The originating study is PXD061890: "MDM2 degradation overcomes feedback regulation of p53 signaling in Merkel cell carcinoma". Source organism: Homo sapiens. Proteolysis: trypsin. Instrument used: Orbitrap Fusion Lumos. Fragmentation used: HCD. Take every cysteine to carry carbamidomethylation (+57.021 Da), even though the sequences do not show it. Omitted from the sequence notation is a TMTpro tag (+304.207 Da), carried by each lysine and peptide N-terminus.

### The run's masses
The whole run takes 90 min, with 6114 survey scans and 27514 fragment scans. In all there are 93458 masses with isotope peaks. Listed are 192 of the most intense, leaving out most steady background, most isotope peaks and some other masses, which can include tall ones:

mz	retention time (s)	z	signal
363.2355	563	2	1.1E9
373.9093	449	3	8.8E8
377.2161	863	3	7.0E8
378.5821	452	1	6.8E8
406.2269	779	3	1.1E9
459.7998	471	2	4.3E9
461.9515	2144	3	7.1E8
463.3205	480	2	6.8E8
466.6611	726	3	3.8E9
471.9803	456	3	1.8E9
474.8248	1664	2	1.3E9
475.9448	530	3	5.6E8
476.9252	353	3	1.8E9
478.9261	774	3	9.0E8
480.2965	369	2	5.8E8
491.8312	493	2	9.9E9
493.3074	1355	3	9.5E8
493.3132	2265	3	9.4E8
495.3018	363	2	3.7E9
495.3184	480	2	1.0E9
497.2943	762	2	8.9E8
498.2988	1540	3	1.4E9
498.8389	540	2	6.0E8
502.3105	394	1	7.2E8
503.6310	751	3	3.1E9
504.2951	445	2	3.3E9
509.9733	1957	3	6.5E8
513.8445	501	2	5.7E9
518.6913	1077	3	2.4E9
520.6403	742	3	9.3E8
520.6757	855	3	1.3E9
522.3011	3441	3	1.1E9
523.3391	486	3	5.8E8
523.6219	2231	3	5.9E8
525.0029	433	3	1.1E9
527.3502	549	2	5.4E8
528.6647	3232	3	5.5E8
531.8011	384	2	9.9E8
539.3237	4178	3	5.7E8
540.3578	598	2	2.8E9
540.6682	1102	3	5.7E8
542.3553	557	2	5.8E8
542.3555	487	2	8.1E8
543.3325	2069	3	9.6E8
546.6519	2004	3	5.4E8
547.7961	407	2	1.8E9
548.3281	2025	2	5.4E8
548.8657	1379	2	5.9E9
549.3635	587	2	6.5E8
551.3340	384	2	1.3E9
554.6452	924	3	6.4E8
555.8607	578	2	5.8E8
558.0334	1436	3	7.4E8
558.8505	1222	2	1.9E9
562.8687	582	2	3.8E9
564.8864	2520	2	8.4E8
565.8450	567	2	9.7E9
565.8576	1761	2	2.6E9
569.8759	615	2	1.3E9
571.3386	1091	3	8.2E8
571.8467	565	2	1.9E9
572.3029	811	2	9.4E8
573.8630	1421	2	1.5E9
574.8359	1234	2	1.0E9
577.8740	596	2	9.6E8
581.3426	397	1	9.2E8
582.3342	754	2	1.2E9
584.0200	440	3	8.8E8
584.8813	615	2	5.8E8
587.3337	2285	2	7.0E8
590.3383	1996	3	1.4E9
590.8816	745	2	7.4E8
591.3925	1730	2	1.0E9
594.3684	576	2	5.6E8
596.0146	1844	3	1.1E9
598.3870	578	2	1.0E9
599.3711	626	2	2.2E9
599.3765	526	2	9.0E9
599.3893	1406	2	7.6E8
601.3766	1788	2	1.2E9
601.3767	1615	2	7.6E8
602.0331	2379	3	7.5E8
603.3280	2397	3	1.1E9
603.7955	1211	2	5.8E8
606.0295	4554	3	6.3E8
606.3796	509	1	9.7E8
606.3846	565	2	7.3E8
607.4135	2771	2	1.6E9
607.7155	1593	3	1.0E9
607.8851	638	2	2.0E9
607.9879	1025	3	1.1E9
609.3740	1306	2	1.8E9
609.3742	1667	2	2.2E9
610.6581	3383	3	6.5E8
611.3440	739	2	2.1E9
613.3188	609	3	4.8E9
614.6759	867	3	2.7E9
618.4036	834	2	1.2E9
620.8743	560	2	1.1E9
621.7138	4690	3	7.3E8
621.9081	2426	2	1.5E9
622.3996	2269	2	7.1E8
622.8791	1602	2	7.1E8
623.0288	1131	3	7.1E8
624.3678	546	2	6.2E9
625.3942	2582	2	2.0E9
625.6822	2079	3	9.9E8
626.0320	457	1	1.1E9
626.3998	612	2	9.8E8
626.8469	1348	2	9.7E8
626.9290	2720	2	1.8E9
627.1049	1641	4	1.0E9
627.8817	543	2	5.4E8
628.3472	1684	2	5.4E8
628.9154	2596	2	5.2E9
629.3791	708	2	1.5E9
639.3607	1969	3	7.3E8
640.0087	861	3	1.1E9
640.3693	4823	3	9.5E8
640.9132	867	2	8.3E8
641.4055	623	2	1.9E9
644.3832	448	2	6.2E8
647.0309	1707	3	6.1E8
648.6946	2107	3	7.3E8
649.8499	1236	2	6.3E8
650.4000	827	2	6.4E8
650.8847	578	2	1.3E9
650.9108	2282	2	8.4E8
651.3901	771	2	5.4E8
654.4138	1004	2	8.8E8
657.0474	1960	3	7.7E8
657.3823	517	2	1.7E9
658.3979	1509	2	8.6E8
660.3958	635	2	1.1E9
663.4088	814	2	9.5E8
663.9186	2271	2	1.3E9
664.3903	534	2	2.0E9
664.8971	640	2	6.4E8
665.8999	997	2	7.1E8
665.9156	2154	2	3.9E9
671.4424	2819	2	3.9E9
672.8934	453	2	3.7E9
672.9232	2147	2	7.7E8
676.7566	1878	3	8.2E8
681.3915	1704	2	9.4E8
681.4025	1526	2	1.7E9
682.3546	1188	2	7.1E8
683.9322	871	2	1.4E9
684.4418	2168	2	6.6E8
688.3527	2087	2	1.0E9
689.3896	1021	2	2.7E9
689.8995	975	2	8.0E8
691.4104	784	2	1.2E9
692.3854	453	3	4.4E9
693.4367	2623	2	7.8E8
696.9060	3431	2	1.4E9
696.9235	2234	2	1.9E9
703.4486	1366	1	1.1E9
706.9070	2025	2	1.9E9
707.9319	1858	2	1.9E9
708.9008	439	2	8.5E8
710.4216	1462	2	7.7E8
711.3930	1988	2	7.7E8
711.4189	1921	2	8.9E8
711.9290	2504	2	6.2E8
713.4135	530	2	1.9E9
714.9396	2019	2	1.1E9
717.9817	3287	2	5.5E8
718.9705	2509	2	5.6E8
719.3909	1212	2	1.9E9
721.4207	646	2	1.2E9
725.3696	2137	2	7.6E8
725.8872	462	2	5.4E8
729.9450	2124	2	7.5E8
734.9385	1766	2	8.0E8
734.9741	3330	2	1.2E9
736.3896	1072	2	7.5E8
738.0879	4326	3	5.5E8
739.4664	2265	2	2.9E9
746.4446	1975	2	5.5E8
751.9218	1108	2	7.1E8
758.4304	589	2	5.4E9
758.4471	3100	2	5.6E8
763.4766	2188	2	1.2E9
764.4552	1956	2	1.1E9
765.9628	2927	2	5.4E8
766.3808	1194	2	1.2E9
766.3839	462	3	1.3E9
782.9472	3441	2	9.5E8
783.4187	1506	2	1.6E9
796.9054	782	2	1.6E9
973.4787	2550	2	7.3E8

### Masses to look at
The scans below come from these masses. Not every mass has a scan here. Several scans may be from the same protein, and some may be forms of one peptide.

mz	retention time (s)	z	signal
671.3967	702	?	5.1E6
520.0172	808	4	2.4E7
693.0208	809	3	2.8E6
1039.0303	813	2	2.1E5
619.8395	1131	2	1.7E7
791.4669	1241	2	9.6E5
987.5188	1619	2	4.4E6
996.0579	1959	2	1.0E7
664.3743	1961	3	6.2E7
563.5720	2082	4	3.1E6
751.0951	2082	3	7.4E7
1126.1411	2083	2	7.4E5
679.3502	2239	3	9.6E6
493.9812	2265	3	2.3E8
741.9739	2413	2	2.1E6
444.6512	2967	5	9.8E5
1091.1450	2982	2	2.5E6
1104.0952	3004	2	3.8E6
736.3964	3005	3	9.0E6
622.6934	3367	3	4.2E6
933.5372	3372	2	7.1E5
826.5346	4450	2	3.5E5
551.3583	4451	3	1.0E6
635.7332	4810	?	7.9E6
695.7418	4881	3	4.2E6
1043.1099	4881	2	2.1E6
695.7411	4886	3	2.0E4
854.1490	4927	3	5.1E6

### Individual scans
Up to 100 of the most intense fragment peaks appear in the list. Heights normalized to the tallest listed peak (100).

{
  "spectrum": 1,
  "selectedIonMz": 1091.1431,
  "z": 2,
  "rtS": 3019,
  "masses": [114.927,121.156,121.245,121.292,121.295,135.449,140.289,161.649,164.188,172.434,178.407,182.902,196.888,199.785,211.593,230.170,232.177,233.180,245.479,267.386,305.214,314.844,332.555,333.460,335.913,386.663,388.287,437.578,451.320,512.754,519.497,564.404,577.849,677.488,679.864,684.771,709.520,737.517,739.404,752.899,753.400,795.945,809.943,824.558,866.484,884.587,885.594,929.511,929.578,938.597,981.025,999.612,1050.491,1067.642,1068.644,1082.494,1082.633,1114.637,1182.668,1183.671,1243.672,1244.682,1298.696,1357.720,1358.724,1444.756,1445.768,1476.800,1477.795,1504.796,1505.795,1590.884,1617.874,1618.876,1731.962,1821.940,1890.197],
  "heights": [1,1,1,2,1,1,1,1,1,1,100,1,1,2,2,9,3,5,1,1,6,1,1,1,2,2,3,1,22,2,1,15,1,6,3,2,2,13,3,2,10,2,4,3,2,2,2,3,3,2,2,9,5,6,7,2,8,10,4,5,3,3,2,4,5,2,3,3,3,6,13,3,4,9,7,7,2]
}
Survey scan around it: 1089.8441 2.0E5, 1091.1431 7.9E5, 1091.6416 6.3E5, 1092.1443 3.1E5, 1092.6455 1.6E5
Assignments: 451.320 [y1+]; 564.404 [y2+]; 737.517 [b1+]; 1114.637 [b4+]; 999.612 [b3+]; 1082.633 [parent-NH3++]; 1068.644 [y6+ iso1]; 677.488 [y3+]; 1504.796 [b7+]; 1067.642 [y6+]; 305.214 [intact tag]; 1358.724 [b6+ iso1]; 1183.671 [y7+ iso1]; 1182.668 [y7+]; 1357.720 [b6+]; 1617.874 [b8+]; 1445.768 [y9+ iso1]; 1244.682 [b5+ iso1]; 1477.795 [a7+ iso1]; 824.558 [y4+]; 1476.800 [a7+]; 1243.672 [b5+]; 938.597 [y5+]; 752.899 [b7++]; 885.594 [b2+ iso1]; 709.520 [a1+]; 1444.756 [y9+]; 884.587 [b2+]
Shortlist:
- KFDDENFILK | high, 99%
Source protein: Peptidyl-prolyl cis-trans isomerase E (PPIE, Q9UNP9)

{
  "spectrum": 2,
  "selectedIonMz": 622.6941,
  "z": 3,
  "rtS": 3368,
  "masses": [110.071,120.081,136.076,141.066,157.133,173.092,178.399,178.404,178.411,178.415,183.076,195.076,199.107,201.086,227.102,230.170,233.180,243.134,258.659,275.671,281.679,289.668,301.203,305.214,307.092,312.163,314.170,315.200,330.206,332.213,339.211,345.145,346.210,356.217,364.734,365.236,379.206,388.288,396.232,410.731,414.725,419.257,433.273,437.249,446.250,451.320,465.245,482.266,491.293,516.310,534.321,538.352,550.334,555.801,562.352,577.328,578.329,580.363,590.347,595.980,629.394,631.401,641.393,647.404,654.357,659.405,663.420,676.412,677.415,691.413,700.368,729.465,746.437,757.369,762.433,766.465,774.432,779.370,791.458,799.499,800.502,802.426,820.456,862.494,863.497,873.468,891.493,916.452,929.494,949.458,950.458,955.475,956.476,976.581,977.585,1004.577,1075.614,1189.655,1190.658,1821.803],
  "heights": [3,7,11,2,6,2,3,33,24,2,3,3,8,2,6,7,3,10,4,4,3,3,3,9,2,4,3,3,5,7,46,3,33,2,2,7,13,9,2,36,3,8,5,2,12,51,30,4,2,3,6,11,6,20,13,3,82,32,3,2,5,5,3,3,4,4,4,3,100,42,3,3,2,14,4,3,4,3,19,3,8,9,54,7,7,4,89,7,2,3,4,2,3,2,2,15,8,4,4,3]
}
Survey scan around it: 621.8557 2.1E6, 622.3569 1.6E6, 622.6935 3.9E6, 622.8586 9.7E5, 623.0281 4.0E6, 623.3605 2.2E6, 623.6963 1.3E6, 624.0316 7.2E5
Assignments: 677.415 [y3+]; 891.493 [b5+]; 578.329 [b2+]; 820.456 [b4+]; 451.320 [y1+]; 339.211 [y3++]; 691.413 [b3+]; 580.363 [y2+]; 465.245 [b1+]; 791.458 [y4+]; 1004.577 [b6+]; 562.352 [y2-H2O+]; 243.134 [int IE]; 305.214 [intact tag]; 199.107 [int PE-CO]; 1075.614 [b7+]; 863.497 [a5+]; 862.494 [y5+]; 550.334 [a2+]; 227.102 [int PE]; 330.206 [y3-H2O++]; 659.405 [y3-H2O+]; 774.432 [y4-NH3+]; 1190.658 [b8+ iso1]; 663.420 [a3+]; 1189.655 [b8+]; 183.076 [int EA-H2O]; 281.679 [y2-H2O++]; 314.170 [int IEA]; 356.217 [int IIE]; 396.232 [y4++]; 437.249 [a1+]; 173.092 [int EA-CO]; 201.086 [int EA]; 977.585 [a6+ iso1]; 976.581 [a6+]
Shortlist:
- CIIEALANPEK | high, 99%
Source protein: THO complex subunit 2 (THOC2, Q8NI27)

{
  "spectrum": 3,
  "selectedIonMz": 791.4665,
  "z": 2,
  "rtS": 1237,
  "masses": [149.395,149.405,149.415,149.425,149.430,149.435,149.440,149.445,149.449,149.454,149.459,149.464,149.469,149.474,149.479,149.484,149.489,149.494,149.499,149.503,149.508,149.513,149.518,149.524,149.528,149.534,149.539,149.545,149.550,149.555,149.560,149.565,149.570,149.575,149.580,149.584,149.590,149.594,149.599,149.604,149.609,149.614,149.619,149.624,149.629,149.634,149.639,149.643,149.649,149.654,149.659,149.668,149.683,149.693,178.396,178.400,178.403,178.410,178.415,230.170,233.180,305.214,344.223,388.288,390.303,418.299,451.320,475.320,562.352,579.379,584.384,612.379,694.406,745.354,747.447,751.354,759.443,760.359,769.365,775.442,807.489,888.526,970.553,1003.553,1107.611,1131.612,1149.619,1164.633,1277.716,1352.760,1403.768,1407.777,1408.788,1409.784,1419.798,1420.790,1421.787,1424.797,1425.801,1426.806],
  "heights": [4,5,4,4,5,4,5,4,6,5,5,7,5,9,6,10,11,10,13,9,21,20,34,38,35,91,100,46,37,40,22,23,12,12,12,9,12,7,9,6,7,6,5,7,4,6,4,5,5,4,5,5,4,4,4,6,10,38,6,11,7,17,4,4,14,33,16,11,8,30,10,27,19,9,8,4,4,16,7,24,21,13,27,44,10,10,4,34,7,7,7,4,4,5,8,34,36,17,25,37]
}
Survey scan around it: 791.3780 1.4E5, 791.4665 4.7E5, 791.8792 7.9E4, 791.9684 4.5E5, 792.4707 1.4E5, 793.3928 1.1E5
Assignments: 1003.553 [b6+]; 579.379 [y2+]; 970.553 [y5+]; 612.379 [b3+]; 775.442 [b4+]; 807.489 [y4+]; 694.406 [y3+]; 305.214 [intact tag]; 451.320 [y1+]; 888.526 [b5+]; 475.320 [b2+]; 1131.612 [b7+]; 1107.611 [y6+]; 584.384 [a3+]; 562.352 [y2-NH3+]; 747.447 [a4+]
Shortlist:
- GLHYIDQK | low, 60%
- GLHYDIQK | very low, 10%

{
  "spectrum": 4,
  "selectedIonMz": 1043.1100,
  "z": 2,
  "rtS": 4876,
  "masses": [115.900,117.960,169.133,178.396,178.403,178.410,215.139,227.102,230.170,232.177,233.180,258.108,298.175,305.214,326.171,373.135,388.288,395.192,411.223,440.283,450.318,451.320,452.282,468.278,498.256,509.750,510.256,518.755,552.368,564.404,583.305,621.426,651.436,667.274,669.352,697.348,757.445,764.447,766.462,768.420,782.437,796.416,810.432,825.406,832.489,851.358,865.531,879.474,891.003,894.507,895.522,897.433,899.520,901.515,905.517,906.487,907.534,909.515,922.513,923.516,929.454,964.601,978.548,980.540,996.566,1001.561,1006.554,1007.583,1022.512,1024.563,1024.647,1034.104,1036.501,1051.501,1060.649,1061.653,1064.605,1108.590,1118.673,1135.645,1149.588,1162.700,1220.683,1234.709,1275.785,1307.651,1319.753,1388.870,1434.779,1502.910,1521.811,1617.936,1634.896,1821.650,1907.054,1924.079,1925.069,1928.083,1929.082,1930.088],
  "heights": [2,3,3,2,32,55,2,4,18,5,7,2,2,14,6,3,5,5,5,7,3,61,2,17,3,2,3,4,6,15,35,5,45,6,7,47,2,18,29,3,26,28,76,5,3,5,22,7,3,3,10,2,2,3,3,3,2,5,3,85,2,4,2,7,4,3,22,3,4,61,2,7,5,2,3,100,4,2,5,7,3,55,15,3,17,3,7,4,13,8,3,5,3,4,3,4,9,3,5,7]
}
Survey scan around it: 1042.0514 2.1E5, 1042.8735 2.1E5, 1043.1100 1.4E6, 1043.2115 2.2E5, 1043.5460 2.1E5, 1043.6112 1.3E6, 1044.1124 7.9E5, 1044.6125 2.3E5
Assignments: 1061.653 [y7+]; 923.516 [b5+]; 810.432 [b4+]; 451.320 [y1+]; 1024.563 [b6+]; 1162.700 [y8+]; 697.348 [b3+]; 651.436 [y3+]; 583.305 [b2+]; 766.462 [y4+]; 782.437 [a4+]; 1006.554 [b6-H2O+]; 865.531 [y5+]; 468.278 [b1+]; 1275.785 [y9+]; 1220.683 [b8+]; 564.404 [y2+]; 305.214 [intact tag]; 1434.779 [b10+]; 895.522 [a5+]; 1502.910 [y11+]; 1319.753 [b9+]; 440.283 [a1+]; 1034.104 [parent-H2O++]; 669.352 [a3+]; 411.223 [int PVVD]; 1617.936 [y12+]; 964.601 [y6+]; 1388.870 [y10+]; 996.566 [a6+]; 906.487 [b5-NH3+]; 1634.896 [b12+]; 498.256 [int PVVDS]; 1521.811 [b11+]; 298.175 [int TPV]; 215.139 [int IT]
Shortlist:
- YDNLITPVVDSLK | high, 99%
Source protein: THO complex subunit 2 (THOC2, Q8NI27)

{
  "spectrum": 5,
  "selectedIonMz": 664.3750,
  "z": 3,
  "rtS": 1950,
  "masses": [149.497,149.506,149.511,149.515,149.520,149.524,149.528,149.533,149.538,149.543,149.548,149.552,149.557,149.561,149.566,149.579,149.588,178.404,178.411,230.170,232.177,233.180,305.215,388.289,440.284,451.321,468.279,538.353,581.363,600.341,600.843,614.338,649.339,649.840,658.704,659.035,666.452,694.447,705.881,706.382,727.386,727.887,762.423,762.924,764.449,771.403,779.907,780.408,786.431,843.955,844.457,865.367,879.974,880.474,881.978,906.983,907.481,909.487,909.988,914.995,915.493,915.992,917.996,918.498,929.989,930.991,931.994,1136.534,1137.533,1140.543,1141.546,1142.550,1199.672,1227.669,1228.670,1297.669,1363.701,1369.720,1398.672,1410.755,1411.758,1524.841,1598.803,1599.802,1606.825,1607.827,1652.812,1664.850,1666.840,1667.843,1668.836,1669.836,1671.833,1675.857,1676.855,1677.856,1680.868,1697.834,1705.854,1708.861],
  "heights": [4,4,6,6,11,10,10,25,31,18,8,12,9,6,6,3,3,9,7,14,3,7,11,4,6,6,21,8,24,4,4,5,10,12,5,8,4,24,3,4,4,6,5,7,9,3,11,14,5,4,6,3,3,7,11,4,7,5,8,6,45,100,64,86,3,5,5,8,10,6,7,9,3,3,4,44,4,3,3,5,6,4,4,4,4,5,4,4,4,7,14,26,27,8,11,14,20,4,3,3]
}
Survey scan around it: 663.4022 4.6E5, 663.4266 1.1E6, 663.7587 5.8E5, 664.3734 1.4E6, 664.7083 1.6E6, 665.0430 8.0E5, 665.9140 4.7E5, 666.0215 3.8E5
Assignments: 1297.669 [y9+]; 581.363 [b2+]; 694.447 [b3+]; 468.279 [b1+]; 649.840 [y9++ iso1]; 305.215 [intact tag]; 649.339 [y9++]; 538.353 [y2+]; 659.035 [parent-NH3+++ iso1]; 762.924 [y11++ iso1]; 440.284 [a1+]; 451.321 [y1+]; 1411.758 [y10+ iso1]; 786.431 [y4+]; 762.423 [y11++]; 1410.755 [y10+]; 658.704 [parent-NH3+++]; 706.382 [y10++ iso1]; 666.452 [a3+]; 705.881 [y10++]
Shortlist:
- YLIPNATQPESK with a sodium ion in place of a proton (+21.982 Da); the site is not settled | fairly high, 90%
Source protein: 14-3-3 protein beta/alpha (YWHAB, P31946)

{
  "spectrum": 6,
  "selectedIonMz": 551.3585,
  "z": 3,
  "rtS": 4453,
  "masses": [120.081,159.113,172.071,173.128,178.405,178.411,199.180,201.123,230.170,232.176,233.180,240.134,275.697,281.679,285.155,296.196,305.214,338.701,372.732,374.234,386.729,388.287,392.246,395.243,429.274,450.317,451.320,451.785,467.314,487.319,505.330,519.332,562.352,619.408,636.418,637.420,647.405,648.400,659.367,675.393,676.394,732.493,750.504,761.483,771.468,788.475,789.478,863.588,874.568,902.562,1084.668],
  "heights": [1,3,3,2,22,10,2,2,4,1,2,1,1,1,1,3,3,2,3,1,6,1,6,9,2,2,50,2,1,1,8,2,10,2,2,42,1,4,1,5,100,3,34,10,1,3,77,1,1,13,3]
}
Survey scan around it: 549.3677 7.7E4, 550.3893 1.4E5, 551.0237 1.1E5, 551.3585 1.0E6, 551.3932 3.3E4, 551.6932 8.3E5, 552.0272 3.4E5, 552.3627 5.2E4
Assignments: 676.394 [b4+]; 789.478 [b5+]; 451.320 [y1+]; 637.420 [y3+]; 750.504 [y4+]; 902.562 [b6+]; 562.352 [b3+]; 761.483 [a5+]; 505.330 [b2+]; 392.246 [b1+]; 648.400 [a4+]; 305.214 [intact tag]; 1084.668 [b8-H2O+]; 732.493 [y4-H2O+]; 172.071 [int GN]; 173.128 [int LS-CO]; 619.408 [y3-H2O+]; 201.123 [int LS]; 863.588 [y5+]; 874.568 [a6+]; 285.155 [int LGN]; 487.319 [b2-H2O+]; 275.697 [y2++]; 771.468 [b5-H2O+]; 659.367 [b4-NH3+]
Shortlist:
- SLGNLILSVK | high, 99%
Source protein: Rap1 GTPase-activating protein 2 (RAP1GAP2, Q684P5)

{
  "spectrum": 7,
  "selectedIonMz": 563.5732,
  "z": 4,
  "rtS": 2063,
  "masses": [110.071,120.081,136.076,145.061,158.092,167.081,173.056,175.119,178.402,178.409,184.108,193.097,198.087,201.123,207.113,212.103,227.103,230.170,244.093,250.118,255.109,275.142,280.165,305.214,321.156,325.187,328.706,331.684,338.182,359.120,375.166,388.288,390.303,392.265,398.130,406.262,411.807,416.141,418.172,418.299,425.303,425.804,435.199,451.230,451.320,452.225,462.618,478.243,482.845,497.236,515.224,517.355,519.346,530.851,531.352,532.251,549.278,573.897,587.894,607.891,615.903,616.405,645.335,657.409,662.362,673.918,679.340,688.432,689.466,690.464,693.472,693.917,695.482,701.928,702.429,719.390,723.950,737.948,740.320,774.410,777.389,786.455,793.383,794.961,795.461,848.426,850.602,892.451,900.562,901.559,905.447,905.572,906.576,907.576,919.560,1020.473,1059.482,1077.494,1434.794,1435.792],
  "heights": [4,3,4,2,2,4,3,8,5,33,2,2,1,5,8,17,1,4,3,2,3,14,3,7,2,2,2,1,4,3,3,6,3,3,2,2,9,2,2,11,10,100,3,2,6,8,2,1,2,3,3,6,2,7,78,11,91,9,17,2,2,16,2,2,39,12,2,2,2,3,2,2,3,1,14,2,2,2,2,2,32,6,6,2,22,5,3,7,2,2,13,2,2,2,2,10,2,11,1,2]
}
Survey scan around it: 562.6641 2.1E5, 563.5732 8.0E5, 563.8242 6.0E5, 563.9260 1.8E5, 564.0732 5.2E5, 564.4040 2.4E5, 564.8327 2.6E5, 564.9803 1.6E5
Assignments: 425.804 [b2++]; 549.278 [y4+]; 531.352 [b4++]; 662.362 [y5+]; 777.389 [y6+]; 795.461 [b10++]; 212.103 [int PN]; 587.894 [b5++]; 616.405 [b6++]; 702.429 [b8++]; 275.142 [y4++]; 905.447 [y8+]; 673.918 [b7++]; 418.299 [b1+]; 532.251 [y4-NH3+]; 1077.494 [y10+]; 1020.473 [y9+]; 175.119 [y1+]; 452.225 [y3+]; 305.214 [intact tag]; 786.455 [b10-H2O++]; 848.426 [y7+]; 136.076 [immonium Y]; 338.182 [y2+]; 435.199 [y3-NH3+]; 359.120 [int N[+0.9840]GAD]; 375.166 [int PNY]; 390.303 [a1+]; 244.093 [int N[+0.9840]GA]; 497.236 [int PNLGN[+0.9840]]; 173.056 [int GN[+0.9840]]; 850.602 [b2+]; 737.948 [b9++]; 321.156 [y2-NH3+]; 325.187 [int PNL]; 145.061 [int GN[+0.9840]-CO]; 184.108 [int PN-CO]; 693.917 [b8-NH3++]; 607.891 [b6-NH3++]; 158.092 [y1-NH3+]; 645.335 [y5-NH3+]; 1059.482 [y10-H2O+]; 331.684 [y5++]
Shortlist:
- LKPNLGN[+0.9840]GADLPNYR | high, 99%
Source protein: Nuclear migration protein nudC (NUDC, Q9Y266)

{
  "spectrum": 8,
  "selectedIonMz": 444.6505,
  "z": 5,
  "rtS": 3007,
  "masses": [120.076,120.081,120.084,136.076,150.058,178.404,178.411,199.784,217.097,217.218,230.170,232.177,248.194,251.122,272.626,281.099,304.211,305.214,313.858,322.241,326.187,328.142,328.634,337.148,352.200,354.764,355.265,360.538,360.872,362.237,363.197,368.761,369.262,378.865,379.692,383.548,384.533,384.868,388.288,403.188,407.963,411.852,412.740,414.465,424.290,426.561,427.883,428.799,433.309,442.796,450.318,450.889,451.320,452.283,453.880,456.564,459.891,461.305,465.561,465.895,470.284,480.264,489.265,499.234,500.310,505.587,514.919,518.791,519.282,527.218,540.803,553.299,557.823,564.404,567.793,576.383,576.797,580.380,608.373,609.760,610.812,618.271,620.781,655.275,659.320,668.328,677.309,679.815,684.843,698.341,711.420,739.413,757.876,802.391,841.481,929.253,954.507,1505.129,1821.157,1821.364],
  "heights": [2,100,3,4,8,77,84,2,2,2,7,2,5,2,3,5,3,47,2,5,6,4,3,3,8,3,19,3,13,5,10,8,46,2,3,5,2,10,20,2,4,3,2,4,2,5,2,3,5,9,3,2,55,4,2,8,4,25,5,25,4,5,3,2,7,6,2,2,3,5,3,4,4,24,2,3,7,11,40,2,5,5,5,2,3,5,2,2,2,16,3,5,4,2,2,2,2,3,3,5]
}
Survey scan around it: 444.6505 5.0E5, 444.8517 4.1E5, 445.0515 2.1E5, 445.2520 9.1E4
Assignments: 120.081 [immonium F]; 451.320 [y1+]; 305.214 [intact tag]; 369.262 [b1++]; 564.404 [y2+]; 698.341 [b6++]; 442.796 [b2++]; 500.310 [b3++]; 433.309 [y1-H2O+]; 668.328 [y8++]; 610.812 [y7++]; 557.823 [b4++]; 553.299 [y6++]; 659.320 [y8-H2O++]
Shortlist:
- KFDDENFILK + a calcium ion in place of two protons (+37.947 Da) (site open) | fairly high, 90%
Source protein: Peptidyl-prolyl cis-trans isomerase E (PPIE, Q9UNP9)

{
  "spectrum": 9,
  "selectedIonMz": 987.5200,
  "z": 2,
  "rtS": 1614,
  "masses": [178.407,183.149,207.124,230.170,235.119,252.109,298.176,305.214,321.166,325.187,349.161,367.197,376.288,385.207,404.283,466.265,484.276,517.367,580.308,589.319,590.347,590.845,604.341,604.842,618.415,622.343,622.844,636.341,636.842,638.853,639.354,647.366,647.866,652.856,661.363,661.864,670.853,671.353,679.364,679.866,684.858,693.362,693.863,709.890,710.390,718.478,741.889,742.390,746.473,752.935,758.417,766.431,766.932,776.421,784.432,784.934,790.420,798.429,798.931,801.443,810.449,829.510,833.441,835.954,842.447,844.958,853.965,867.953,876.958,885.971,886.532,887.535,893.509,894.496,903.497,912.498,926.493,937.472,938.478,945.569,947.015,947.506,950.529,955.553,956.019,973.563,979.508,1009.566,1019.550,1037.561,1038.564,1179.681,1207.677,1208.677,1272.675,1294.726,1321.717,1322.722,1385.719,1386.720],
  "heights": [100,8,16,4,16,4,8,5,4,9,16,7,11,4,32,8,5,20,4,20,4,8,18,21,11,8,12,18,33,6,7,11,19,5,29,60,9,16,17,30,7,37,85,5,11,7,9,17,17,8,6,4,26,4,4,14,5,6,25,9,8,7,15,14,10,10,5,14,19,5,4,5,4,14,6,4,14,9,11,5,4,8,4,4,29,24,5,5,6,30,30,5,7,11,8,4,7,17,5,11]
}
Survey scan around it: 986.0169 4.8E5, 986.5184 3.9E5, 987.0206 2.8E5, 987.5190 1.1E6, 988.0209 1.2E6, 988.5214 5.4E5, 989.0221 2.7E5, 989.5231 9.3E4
Assignments: 693.362 [b10++]; 404.283 [b1+]; 1038.564 [b7+ iso1]; 1037.561 [b7+]; 973.563 [b7-CH4SO+]; 517.367 [b2+]; 589.319 [y6+]; 636.341 [b9++]; 746.473 [b4+]; 349.161 [int PHN]; 833.441 [b13-NH3++]; 376.288 [a1+]; 618.415 [b3+]; 325.187 [int NPI]; 937.472 [y9+]; 741.889 [b11++]; 298.176 [int PIS]; 1321.717 [b10-CH4SO+]; 1207.677 [b9-CH4SO+]; 829.510 [b5-CH4SO+]; 718.478 [a4+]; 1019.550 [b7-H2O+]; 798.429 [b12++]; 1009.566 [a7+]; 305.214 [intact tag]; 484.276 [int PISSV]; 1385.719 [b10+]; 887.535 [b6-CH4SO+ iso1]; 385.207 [int PISS]; 950.529 [b6+]; 886.532 [b6-CH4SO+]; 893.509 [b5+]
Shortlist:
- VLTQM[+15.9949]GSPHNPISSVS | high, 99%
Source protein: Mothers against decapentaplegic homolog 9 (SMAD9, O15198) (or a close relative)

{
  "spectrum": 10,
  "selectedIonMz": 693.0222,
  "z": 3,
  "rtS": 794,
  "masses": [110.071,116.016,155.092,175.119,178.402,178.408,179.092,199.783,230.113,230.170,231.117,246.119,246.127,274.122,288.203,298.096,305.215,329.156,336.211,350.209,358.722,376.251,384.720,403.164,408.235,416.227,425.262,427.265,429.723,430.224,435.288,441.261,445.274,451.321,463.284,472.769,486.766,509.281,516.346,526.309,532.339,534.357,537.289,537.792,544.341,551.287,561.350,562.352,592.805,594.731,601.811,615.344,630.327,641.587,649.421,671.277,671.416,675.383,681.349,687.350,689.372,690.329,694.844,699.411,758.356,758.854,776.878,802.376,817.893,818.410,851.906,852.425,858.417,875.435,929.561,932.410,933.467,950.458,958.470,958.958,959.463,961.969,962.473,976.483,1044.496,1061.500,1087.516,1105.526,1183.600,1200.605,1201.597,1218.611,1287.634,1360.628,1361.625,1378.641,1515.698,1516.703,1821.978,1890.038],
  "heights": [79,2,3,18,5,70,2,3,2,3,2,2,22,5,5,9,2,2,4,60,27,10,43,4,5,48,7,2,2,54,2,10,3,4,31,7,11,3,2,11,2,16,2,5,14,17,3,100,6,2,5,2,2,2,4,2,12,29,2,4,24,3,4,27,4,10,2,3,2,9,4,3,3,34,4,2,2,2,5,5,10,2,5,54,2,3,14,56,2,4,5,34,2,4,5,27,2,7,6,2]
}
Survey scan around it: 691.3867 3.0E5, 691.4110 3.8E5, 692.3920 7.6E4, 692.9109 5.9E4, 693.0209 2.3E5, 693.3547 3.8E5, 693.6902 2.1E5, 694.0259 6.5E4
Assignments: 562.352 [b3+]; 110.071 [immonium H]; 350.209 [b4++]; 1105.526 [y9+]; 976.483 [y8+]; 430.224 [b5++]; 875.435 [y7+]; 1218.611 [y10+]; 463.284 [b2+]; 1378.641 [y11+]; 699.411 [b4+]; 689.372 [y5+]; 246.127 [int CL-CO]; 175.119 [y1+]; 551.287 [b7++]; 534.357 [a3+]; 544.341 [b3-H2O+]; 1087.516 [y9-H2O+]; 671.416 [a4+]; 486.766 [b6++]; 526.309 [y4+]; 376.251 [b1+]; 959.463 [y8-NH3+]; 298.096 [int HC]; 818.410 [y6+]; 425.262 [y3+]; 592.805 [b8-H2O++]; 601.811 [b8++]; 1361.625 [y11-NH3+]; 288.203 [y2+]; 408.235 [y3-NH3+]; 274.122 [int CL]; 958.470 [y8-H2O+]; 1360.628 [y11-H2O+]; 687.350 [parent-NH3+++]; 758.356 [y12++]; 694.844 [b10++]; 403.164 [int CLE]; 1200.605 [y10-H2O+]; 445.274 [b2-H2O+]; 858.417 [y7-NH3+]; 509.281 [y4-NH3+]; 305.215 [intact tag]; 817.893 [b12-H2O++]; 630.327 [b9++]; 1515.698 [y12+]; 435.288 [a2+]
Shortlist:
- ASVHCLETGEYTHIR | high, 99%
Source protein: THO complex subunit 2 (THOC2, Q8NI27)

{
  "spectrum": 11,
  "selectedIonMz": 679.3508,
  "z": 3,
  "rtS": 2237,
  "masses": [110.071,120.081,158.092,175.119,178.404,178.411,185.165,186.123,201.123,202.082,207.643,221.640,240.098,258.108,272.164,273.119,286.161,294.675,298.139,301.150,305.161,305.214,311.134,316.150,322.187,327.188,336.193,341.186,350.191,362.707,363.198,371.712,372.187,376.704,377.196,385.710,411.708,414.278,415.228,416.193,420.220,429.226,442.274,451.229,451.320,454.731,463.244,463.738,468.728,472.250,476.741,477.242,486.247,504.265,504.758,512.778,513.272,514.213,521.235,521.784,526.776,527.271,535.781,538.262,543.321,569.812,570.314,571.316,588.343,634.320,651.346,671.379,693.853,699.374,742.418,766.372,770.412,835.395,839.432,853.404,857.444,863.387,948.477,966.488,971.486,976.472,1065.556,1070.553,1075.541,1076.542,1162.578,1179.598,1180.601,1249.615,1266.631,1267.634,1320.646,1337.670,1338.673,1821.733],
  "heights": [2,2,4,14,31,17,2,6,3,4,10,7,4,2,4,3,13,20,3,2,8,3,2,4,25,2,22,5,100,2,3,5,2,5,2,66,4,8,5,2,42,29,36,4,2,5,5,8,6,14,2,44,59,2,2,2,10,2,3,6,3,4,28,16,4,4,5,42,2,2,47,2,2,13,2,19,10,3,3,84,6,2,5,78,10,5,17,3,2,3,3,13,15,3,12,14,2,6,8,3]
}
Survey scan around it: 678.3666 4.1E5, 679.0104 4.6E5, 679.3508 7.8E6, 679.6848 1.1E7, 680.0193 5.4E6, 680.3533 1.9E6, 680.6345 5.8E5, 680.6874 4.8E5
Assignments: 350.191 [b3++]; 853.404 [y7+]; 966.488 [y8+]; 385.710 [b4++]; 486.247 [b6++]; 651.346 [y5+]; 477.242 [b6-H2O++]; 420.220 [b5-H2O++]; 571.316 [b2+]; 442.274 [b1+]; 429.226 [b5++]; 535.781 [b7++]; 322.187 [y2+]; 766.372 [y6+]; 1065.556 [y9+]; 538.262 [y4+]; 1180.601 [y10+ iso1]; 1267.634 [y11+ iso1]; 175.119 [y1+]; 699.374 [b3+]; 286.161 [b2++]; 1179.598 [y10+]; 1266.631 [y11+]; 770.412 [b4+]; 971.486 [b6+]; 414.278 [a1+]; 305.161 [y2-NH3+]; 1338.673 [y12+ iso1]; 221.640 [b1++]; 857.444 [b5+]; 1337.670 [y12+]; 341.186 [b3-H2O++]; 948.477 [y8-H2O+]; 376.704 [b4-H2O++]; 202.082 [int SN]; 240.098 [int EQ-H2O]; 316.150 [int LSD]; 527.271 [b7-NH3++]; 543.321 [a2+]; 451.229 [y3+]; 158.092 [y1-NH3+]; 521.235 [y4-NH3+]; 305.214 [intact tag]; 526.776 [b7-H2O++]; 201.123 [int LS]; 1070.553 [b7+]; 835.395 [y7-H2O+]; 839.432 [b5-H2O+]; 1162.578 [y10-NH3+]; 1249.615 [y11-NH3+]; 273.119 [int ASN]; 298.139 [int LSD-H2O]; 377.196 [b4-NH3++]; 671.379 [a3+]; 1320.646 [y12-NH3+]; 110.071 [immonium H]; 120.081 [immonium F]; 634.320 [y5-NH3+]; 301.150 [int SNV]; 742.418 [a4+]; 258.108 [int EQ]; 372.187 [int ASNV]
Shortlist:
- HEQASNVLSDISEFR | high, 99%
Source protein: THO complex subunit 2 (THOC2, Q8NI27)

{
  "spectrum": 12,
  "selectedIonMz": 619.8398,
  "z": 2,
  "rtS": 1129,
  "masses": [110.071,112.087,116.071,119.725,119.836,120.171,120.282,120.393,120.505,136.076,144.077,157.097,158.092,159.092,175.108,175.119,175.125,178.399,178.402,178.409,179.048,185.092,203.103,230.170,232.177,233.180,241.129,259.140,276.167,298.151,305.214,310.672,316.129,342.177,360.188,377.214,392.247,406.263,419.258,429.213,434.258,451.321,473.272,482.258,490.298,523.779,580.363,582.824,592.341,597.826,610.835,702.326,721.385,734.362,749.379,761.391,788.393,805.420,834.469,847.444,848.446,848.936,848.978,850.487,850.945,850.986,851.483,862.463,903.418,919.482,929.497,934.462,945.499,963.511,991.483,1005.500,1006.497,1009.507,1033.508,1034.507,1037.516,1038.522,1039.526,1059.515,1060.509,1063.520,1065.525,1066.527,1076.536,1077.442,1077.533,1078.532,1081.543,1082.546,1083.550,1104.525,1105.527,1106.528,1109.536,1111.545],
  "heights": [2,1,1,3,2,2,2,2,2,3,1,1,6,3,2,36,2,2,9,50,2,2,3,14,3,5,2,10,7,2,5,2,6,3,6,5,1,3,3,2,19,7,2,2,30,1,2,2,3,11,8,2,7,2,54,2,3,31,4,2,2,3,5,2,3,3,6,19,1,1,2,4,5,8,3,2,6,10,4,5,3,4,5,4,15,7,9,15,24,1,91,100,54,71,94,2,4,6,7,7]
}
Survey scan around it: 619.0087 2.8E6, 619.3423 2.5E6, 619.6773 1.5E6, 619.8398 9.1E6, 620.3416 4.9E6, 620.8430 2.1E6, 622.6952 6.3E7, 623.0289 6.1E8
Assignments: 749.379 [b3+]; 175.119 [y1+]; 805.420 [y6+]; 490.298 [y4+]; 862.463 [b4+]; 434.258 [b1+]; 259.140 [y2-NH3+]; 963.511 [b5+]; 610.835 [parent-H2O++]; 276.167 [y2+]; 721.385 [a3+]; 360.188 [y3-NH3+]; 158.092 [y1-NH3+]; 305.214 [intact tag]; 945.499 [b5-H2O+]; 377.214 [y3+]; 834.469 [a4+]; 592.341 [a2+]; 159.092 [immonium W]; 406.263 [a1+]; 788.393 [y6-NH3+]; 429.213 [int WEI]; 473.272 [y4-NH3+]; 112.087 [immonium R-NH3]
Shortlist:
- EWEITTR | fairly high, 95%
Source protein: Isoform 2 of Oxidation resistance protein 1 (OXR1, Q8N573-2) (or a close relative)

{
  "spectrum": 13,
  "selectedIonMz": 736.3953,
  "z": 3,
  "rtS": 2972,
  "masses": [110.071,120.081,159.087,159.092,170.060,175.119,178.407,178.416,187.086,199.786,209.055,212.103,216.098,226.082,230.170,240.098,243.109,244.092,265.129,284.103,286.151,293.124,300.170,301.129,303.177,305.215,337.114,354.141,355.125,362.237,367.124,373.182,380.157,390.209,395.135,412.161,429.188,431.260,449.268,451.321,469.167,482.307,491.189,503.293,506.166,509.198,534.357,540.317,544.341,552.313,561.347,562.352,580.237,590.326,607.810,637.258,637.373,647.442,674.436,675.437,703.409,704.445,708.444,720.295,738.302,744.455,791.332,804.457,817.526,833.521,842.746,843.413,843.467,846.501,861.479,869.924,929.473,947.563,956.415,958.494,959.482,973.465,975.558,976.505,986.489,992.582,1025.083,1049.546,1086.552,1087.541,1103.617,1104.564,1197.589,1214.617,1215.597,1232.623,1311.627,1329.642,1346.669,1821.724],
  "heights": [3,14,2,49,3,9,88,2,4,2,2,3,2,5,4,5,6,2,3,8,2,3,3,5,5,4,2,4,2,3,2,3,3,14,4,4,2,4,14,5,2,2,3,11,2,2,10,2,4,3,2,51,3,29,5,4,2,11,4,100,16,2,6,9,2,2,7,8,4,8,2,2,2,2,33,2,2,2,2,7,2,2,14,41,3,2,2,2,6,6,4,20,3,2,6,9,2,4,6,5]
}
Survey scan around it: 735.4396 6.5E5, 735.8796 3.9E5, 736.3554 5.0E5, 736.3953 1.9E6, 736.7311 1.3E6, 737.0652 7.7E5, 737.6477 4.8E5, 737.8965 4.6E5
Assignments: 675.437 [b4+]; 562.352 [b3+]; 159.092 [immonium W]; 976.505 [y9+]; 861.479 [y8+]; 590.326 [y5+]; 1104.564 [y10+]; 703.409 [y6+]; 390.209 [y3+]; 449.268 [b2+]; 975.558 [b6+]; 503.293 [y4+]; 647.442 [a4+]; 534.357 [a3+]; 175.119 [y1+]; 1232.623 [y11+]; 804.457 [y7+]; 958.494 [y9-H2O+]; 1087.541 [y10-NH3+]; 1346.669 [y12+]; 1086.552 [y10-H2O+]; 1215.597 [y11-NH3+]; 243.109 [int NQ]; 301.129 [int WN]; 303.177 [y2+]; 607.810 [y11-H2O++]; 1103.617 [b7+]; 431.260 [b2-H2O+]; 544.341 [b3-H2O+]; 1329.642 [y12-NH3+]; 305.215 [intact tag]; 300.170 [int LW]; 362.237 [b1+]; 373.182 [y3-NH3+]; 286.151 [y2-NH3+]; 843.467 [y8-H2O+]; 429.188 [int WNQ]; 1214.617 [y11-H2O+]; 216.098 [int SQ]; 947.563 [a6+]; 959.482 [y9-NH3+]; 244.092 [int QD]
Shortlist:
- GSLLWNQQDGTLSLSQR | high, 99%
Source protein: ER membrane protein complex subunit 10 (EMC10, Q5UCC4)

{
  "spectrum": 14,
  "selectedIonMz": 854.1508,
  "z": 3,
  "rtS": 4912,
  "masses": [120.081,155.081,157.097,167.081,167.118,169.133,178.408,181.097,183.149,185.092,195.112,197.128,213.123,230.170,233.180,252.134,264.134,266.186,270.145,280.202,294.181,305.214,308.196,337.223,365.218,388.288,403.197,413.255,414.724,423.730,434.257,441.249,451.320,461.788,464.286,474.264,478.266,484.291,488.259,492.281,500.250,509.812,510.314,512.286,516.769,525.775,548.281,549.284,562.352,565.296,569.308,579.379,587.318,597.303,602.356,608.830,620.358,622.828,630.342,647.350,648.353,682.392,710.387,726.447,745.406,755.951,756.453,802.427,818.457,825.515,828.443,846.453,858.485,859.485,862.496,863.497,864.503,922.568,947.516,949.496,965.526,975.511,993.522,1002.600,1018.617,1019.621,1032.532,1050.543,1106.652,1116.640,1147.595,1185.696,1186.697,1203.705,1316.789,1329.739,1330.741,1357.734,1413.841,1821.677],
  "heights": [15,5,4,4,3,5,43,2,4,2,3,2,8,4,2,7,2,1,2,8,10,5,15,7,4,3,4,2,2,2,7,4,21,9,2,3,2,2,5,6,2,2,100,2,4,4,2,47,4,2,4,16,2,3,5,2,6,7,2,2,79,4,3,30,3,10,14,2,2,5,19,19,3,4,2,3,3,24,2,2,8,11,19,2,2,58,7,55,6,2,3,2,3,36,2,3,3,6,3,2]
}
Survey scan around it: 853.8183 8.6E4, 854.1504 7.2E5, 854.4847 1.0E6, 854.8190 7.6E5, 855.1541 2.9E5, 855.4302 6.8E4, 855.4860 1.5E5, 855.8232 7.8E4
Assignments: 510.314 [y6++]; 648.353 [b3+]; 1019.621 [y6+]; 1050.543 [b7+]; 549.284 [b2+]; 1203.705 [y8+]; 726.447 [y3+]; 922.568 [y5+]; 451.320 [y1+]; 993.522 [b6+]; 846.453 [b5+]; 828.443 [b5-H2O+]; 579.379 [y2+]; 308.196 [int PPL]; 120.081 [immonium F]; 756.453 [y11++ iso1]; 975.511 [b6-H2O+]; 755.951 [y11++]; 294.181 [int PPV]; 461.788 [y5++]; 965.526 [a6+]; 252.134 [int GPP]; 1032.532 [b7-H2O+]; 434.257 [b1+]; 620.358 [a3+]; 492.281 [int PPLPS]; 1106.652 [y7+]; 1357.734 [b10+]; 305.214 [intact tag]; 155.081 [int GP]; 825.515 [y4+]; 602.356 [y8++]; 169.133 [int VP-CO]; 441.249 [int PPVF]; 167.081 [int PS-H2O]; 365.218 [int GPPL]; 562.352 [y2-NH3+]; 569.308 [int PPVFQ]; 403.197 [int PTFG]; 157.097 [int PS-CO]; 745.406 [b4+]; 1413.841 [y10+]; 167.118 [int PP-CO]; 1330.741 [a10+ iso1]; 1329.739 [a10+]; 195.112 [int PP]; 597.303 [int PTFGPP]; 1147.595 [b8+]; 185.092 [int PS]; 500.250 [int PTFGP]; 478.266 [int PSPPV]; 1185.696 [y8-H2O+]; 630.342 [b3-H2O+]; 197.128 [int VP]; 818.457 [a5+]; 1316.789 [y9+]; 1002.600 [y6-NH3+]
Shortlist:
- EDVPTFGPPLPSPPVFQK | high, 99%
Source protein: Rap1 GTPase-activating protein 2 (RAP1GAP2, Q684P5)

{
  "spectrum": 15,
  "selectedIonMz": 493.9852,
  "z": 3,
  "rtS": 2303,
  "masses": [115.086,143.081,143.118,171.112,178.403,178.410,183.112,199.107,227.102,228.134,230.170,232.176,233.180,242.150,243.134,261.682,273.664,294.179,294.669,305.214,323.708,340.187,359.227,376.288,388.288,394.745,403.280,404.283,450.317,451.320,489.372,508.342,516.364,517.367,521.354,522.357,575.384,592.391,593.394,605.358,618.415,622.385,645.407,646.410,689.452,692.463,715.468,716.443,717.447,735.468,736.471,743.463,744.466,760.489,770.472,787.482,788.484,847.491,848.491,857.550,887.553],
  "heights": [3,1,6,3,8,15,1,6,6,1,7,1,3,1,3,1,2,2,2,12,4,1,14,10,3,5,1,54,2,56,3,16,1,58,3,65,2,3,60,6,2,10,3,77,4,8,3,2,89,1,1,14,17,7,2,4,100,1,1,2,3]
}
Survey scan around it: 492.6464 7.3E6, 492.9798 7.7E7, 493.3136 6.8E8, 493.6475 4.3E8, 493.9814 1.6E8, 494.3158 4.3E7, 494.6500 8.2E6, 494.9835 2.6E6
Assignments: 788.484 [b5+]; 717.447 [b4+]; 646.410 [b3+]; 522.357 [y2+]; 593.394 [y3+]; 517.367 [b2+]; 451.320 [y1+]; 404.283 [b1+]; 305.214 [intact tag]; 376.288 [a1+]; 692.463 [y4+]; 760.489 [a5+]; 143.118 [int AV-CO]; 689.452 [a4+]; 887.553 [b6+]; 171.112 [int AV]; 115.086 [int AA-CO]; 243.134 [int LE]; 489.372 [a2+]; 618.415 [a3+]; 575.384 [y3-H2O+]; 770.472 [b5-H2O+]; 261.682 [y2++]; 143.081 [int AA]; 242.150 [int AAV]
Shortlist:
- VLEAAVAAK | high, 99%
Source protein: Translation initiation factor eIF2B subunit alpha (EIF2B1, Q14232)

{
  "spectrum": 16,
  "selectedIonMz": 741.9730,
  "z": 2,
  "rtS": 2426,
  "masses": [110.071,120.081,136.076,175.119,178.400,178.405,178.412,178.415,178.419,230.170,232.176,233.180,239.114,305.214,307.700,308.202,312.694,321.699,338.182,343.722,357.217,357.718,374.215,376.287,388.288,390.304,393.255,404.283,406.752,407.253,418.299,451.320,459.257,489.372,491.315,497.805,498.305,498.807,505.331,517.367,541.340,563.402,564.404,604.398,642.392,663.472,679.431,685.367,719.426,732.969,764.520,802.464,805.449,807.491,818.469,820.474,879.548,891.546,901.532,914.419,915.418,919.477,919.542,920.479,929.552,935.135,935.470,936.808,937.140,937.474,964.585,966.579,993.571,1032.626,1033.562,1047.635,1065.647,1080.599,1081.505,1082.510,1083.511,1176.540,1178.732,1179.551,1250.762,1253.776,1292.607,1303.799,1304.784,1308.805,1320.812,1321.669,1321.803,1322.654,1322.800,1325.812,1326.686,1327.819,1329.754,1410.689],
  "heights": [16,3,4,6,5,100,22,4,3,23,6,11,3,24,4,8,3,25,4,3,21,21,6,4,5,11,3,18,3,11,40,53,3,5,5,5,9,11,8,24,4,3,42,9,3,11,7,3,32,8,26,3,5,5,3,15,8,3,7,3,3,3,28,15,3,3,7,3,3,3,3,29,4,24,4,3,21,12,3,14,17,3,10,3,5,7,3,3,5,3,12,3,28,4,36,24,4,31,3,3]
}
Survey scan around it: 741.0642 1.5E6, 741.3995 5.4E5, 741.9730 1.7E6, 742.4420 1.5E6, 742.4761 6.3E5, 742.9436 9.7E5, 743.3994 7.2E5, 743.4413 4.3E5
Assignments: 451.320 [y1+]; 564.404 [y2+]; 418.299 [b1+]; 719.426 [b4+]; 966.579 [y6+]; 919.542 [b6+]; 764.520 [y4+]; 1032.626 [b7+]; 517.367 [b2+]; 305.214 [intact tag]; 1065.647 [y7+]; 820.474 [b5+]; 663.472 [y3+]; 390.304 [a1+]; 604.398 [b3+]; 879.548 [y5+]; 732.969 [parent-H2O++]; 901.532 [b6-H2O+]; 489.372 [a2+]; 802.464 [b5-H2O+]; 891.546 [a6+]; 1047.635 [y7-H2O+]
Shortlist:
- LVSDTVLK | high, 99%
Source protein: THO complex subunit 2 (THOC2, Q8NI27)

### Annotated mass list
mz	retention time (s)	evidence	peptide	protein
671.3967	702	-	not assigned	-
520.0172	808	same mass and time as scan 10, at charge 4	ASVHCLETGEYTHIR	THOC2
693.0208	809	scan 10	ASVHCLETGEYTHIR	THOC2
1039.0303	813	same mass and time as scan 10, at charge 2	ASVHCLETGEYTHIR	THOC2
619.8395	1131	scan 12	EWEITTR	OXR1 (or a close relative)
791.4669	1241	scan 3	GLHYIDQK (uncertain)	-
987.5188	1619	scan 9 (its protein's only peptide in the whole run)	VLTQM[+15.9949]GSPHNPISSVS	SMAD9 (or a close relative) (rests on one peptide)
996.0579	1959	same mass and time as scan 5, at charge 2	YLIPNATQPESK + a sodium ion in place of a proton (+21.982 Da) (site open)	YWHAB
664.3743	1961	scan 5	YLIPNATQPESK plus a sodium ion in place of a proton (+21.982 Da), site not determined	YWHAB
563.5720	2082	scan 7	LKPNLGN[+0.9840]GADLPNYR	NUDC
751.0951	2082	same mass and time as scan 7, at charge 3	LKPNLGN[+0.9840]GADLPNYR	NUDC
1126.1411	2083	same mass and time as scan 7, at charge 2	LKPNLGN[+0.9840]GADLPNYR	NUDC
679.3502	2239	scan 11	HEQASNVLSDISEFR	THOC2
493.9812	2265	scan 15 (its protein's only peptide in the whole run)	VLEAAVAAK	EIF2B1 (rests on one peptide)
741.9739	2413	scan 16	LVSDTVLK	THOC2
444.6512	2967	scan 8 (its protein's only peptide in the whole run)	KFDDENFILK plus a calcium ion in place of two protons (+37.947 Da), site not determined	PPIE (rests on one peptide)
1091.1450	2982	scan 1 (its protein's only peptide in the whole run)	KFDDENFILK	PPIE (rests on one peptide)
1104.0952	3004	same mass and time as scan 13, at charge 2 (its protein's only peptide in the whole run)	GSLLWNQQDGTLSLSQR	EMC10 (rests on one peptide)
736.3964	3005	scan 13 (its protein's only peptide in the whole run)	GSLLWNQQDGTLSLSQR	EMC10 (rests on one peptide)
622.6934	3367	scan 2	CIIEALANPEK	THOC2
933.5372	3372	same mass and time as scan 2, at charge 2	CIIEALANPEK	THOC2
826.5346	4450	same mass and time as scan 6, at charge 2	SLGNLILSVK	RAP1GAP2
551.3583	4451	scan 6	SLGNLILSVK	RAP1GAP2
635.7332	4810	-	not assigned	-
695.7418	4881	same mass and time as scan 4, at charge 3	YDNLITPVVDSLK	THOC2
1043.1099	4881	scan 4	YDNLITPVVDSLK	THOC2
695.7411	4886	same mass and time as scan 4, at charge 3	YDNLITPVVDSLK	THOC2
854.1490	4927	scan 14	EDVPTFGPPLPSPPVFQK	RAP1GAP2

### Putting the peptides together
- Scans 2, 4, 10, 11 and 16: 5 peptides of THO complex subunit 2 (THOC2, Q8NI27). These scans cover residues 63-77, 117-124, 590-602, 615-625 and 1107-1121 of its 1593 residues.
- Scans 6 and 14: 2 peptides of Rap1 GTPase-activating protein 2 (RAP1GAP2, Q684P5). These scans cover residues 175-184 and 407-424 of its 730 residues.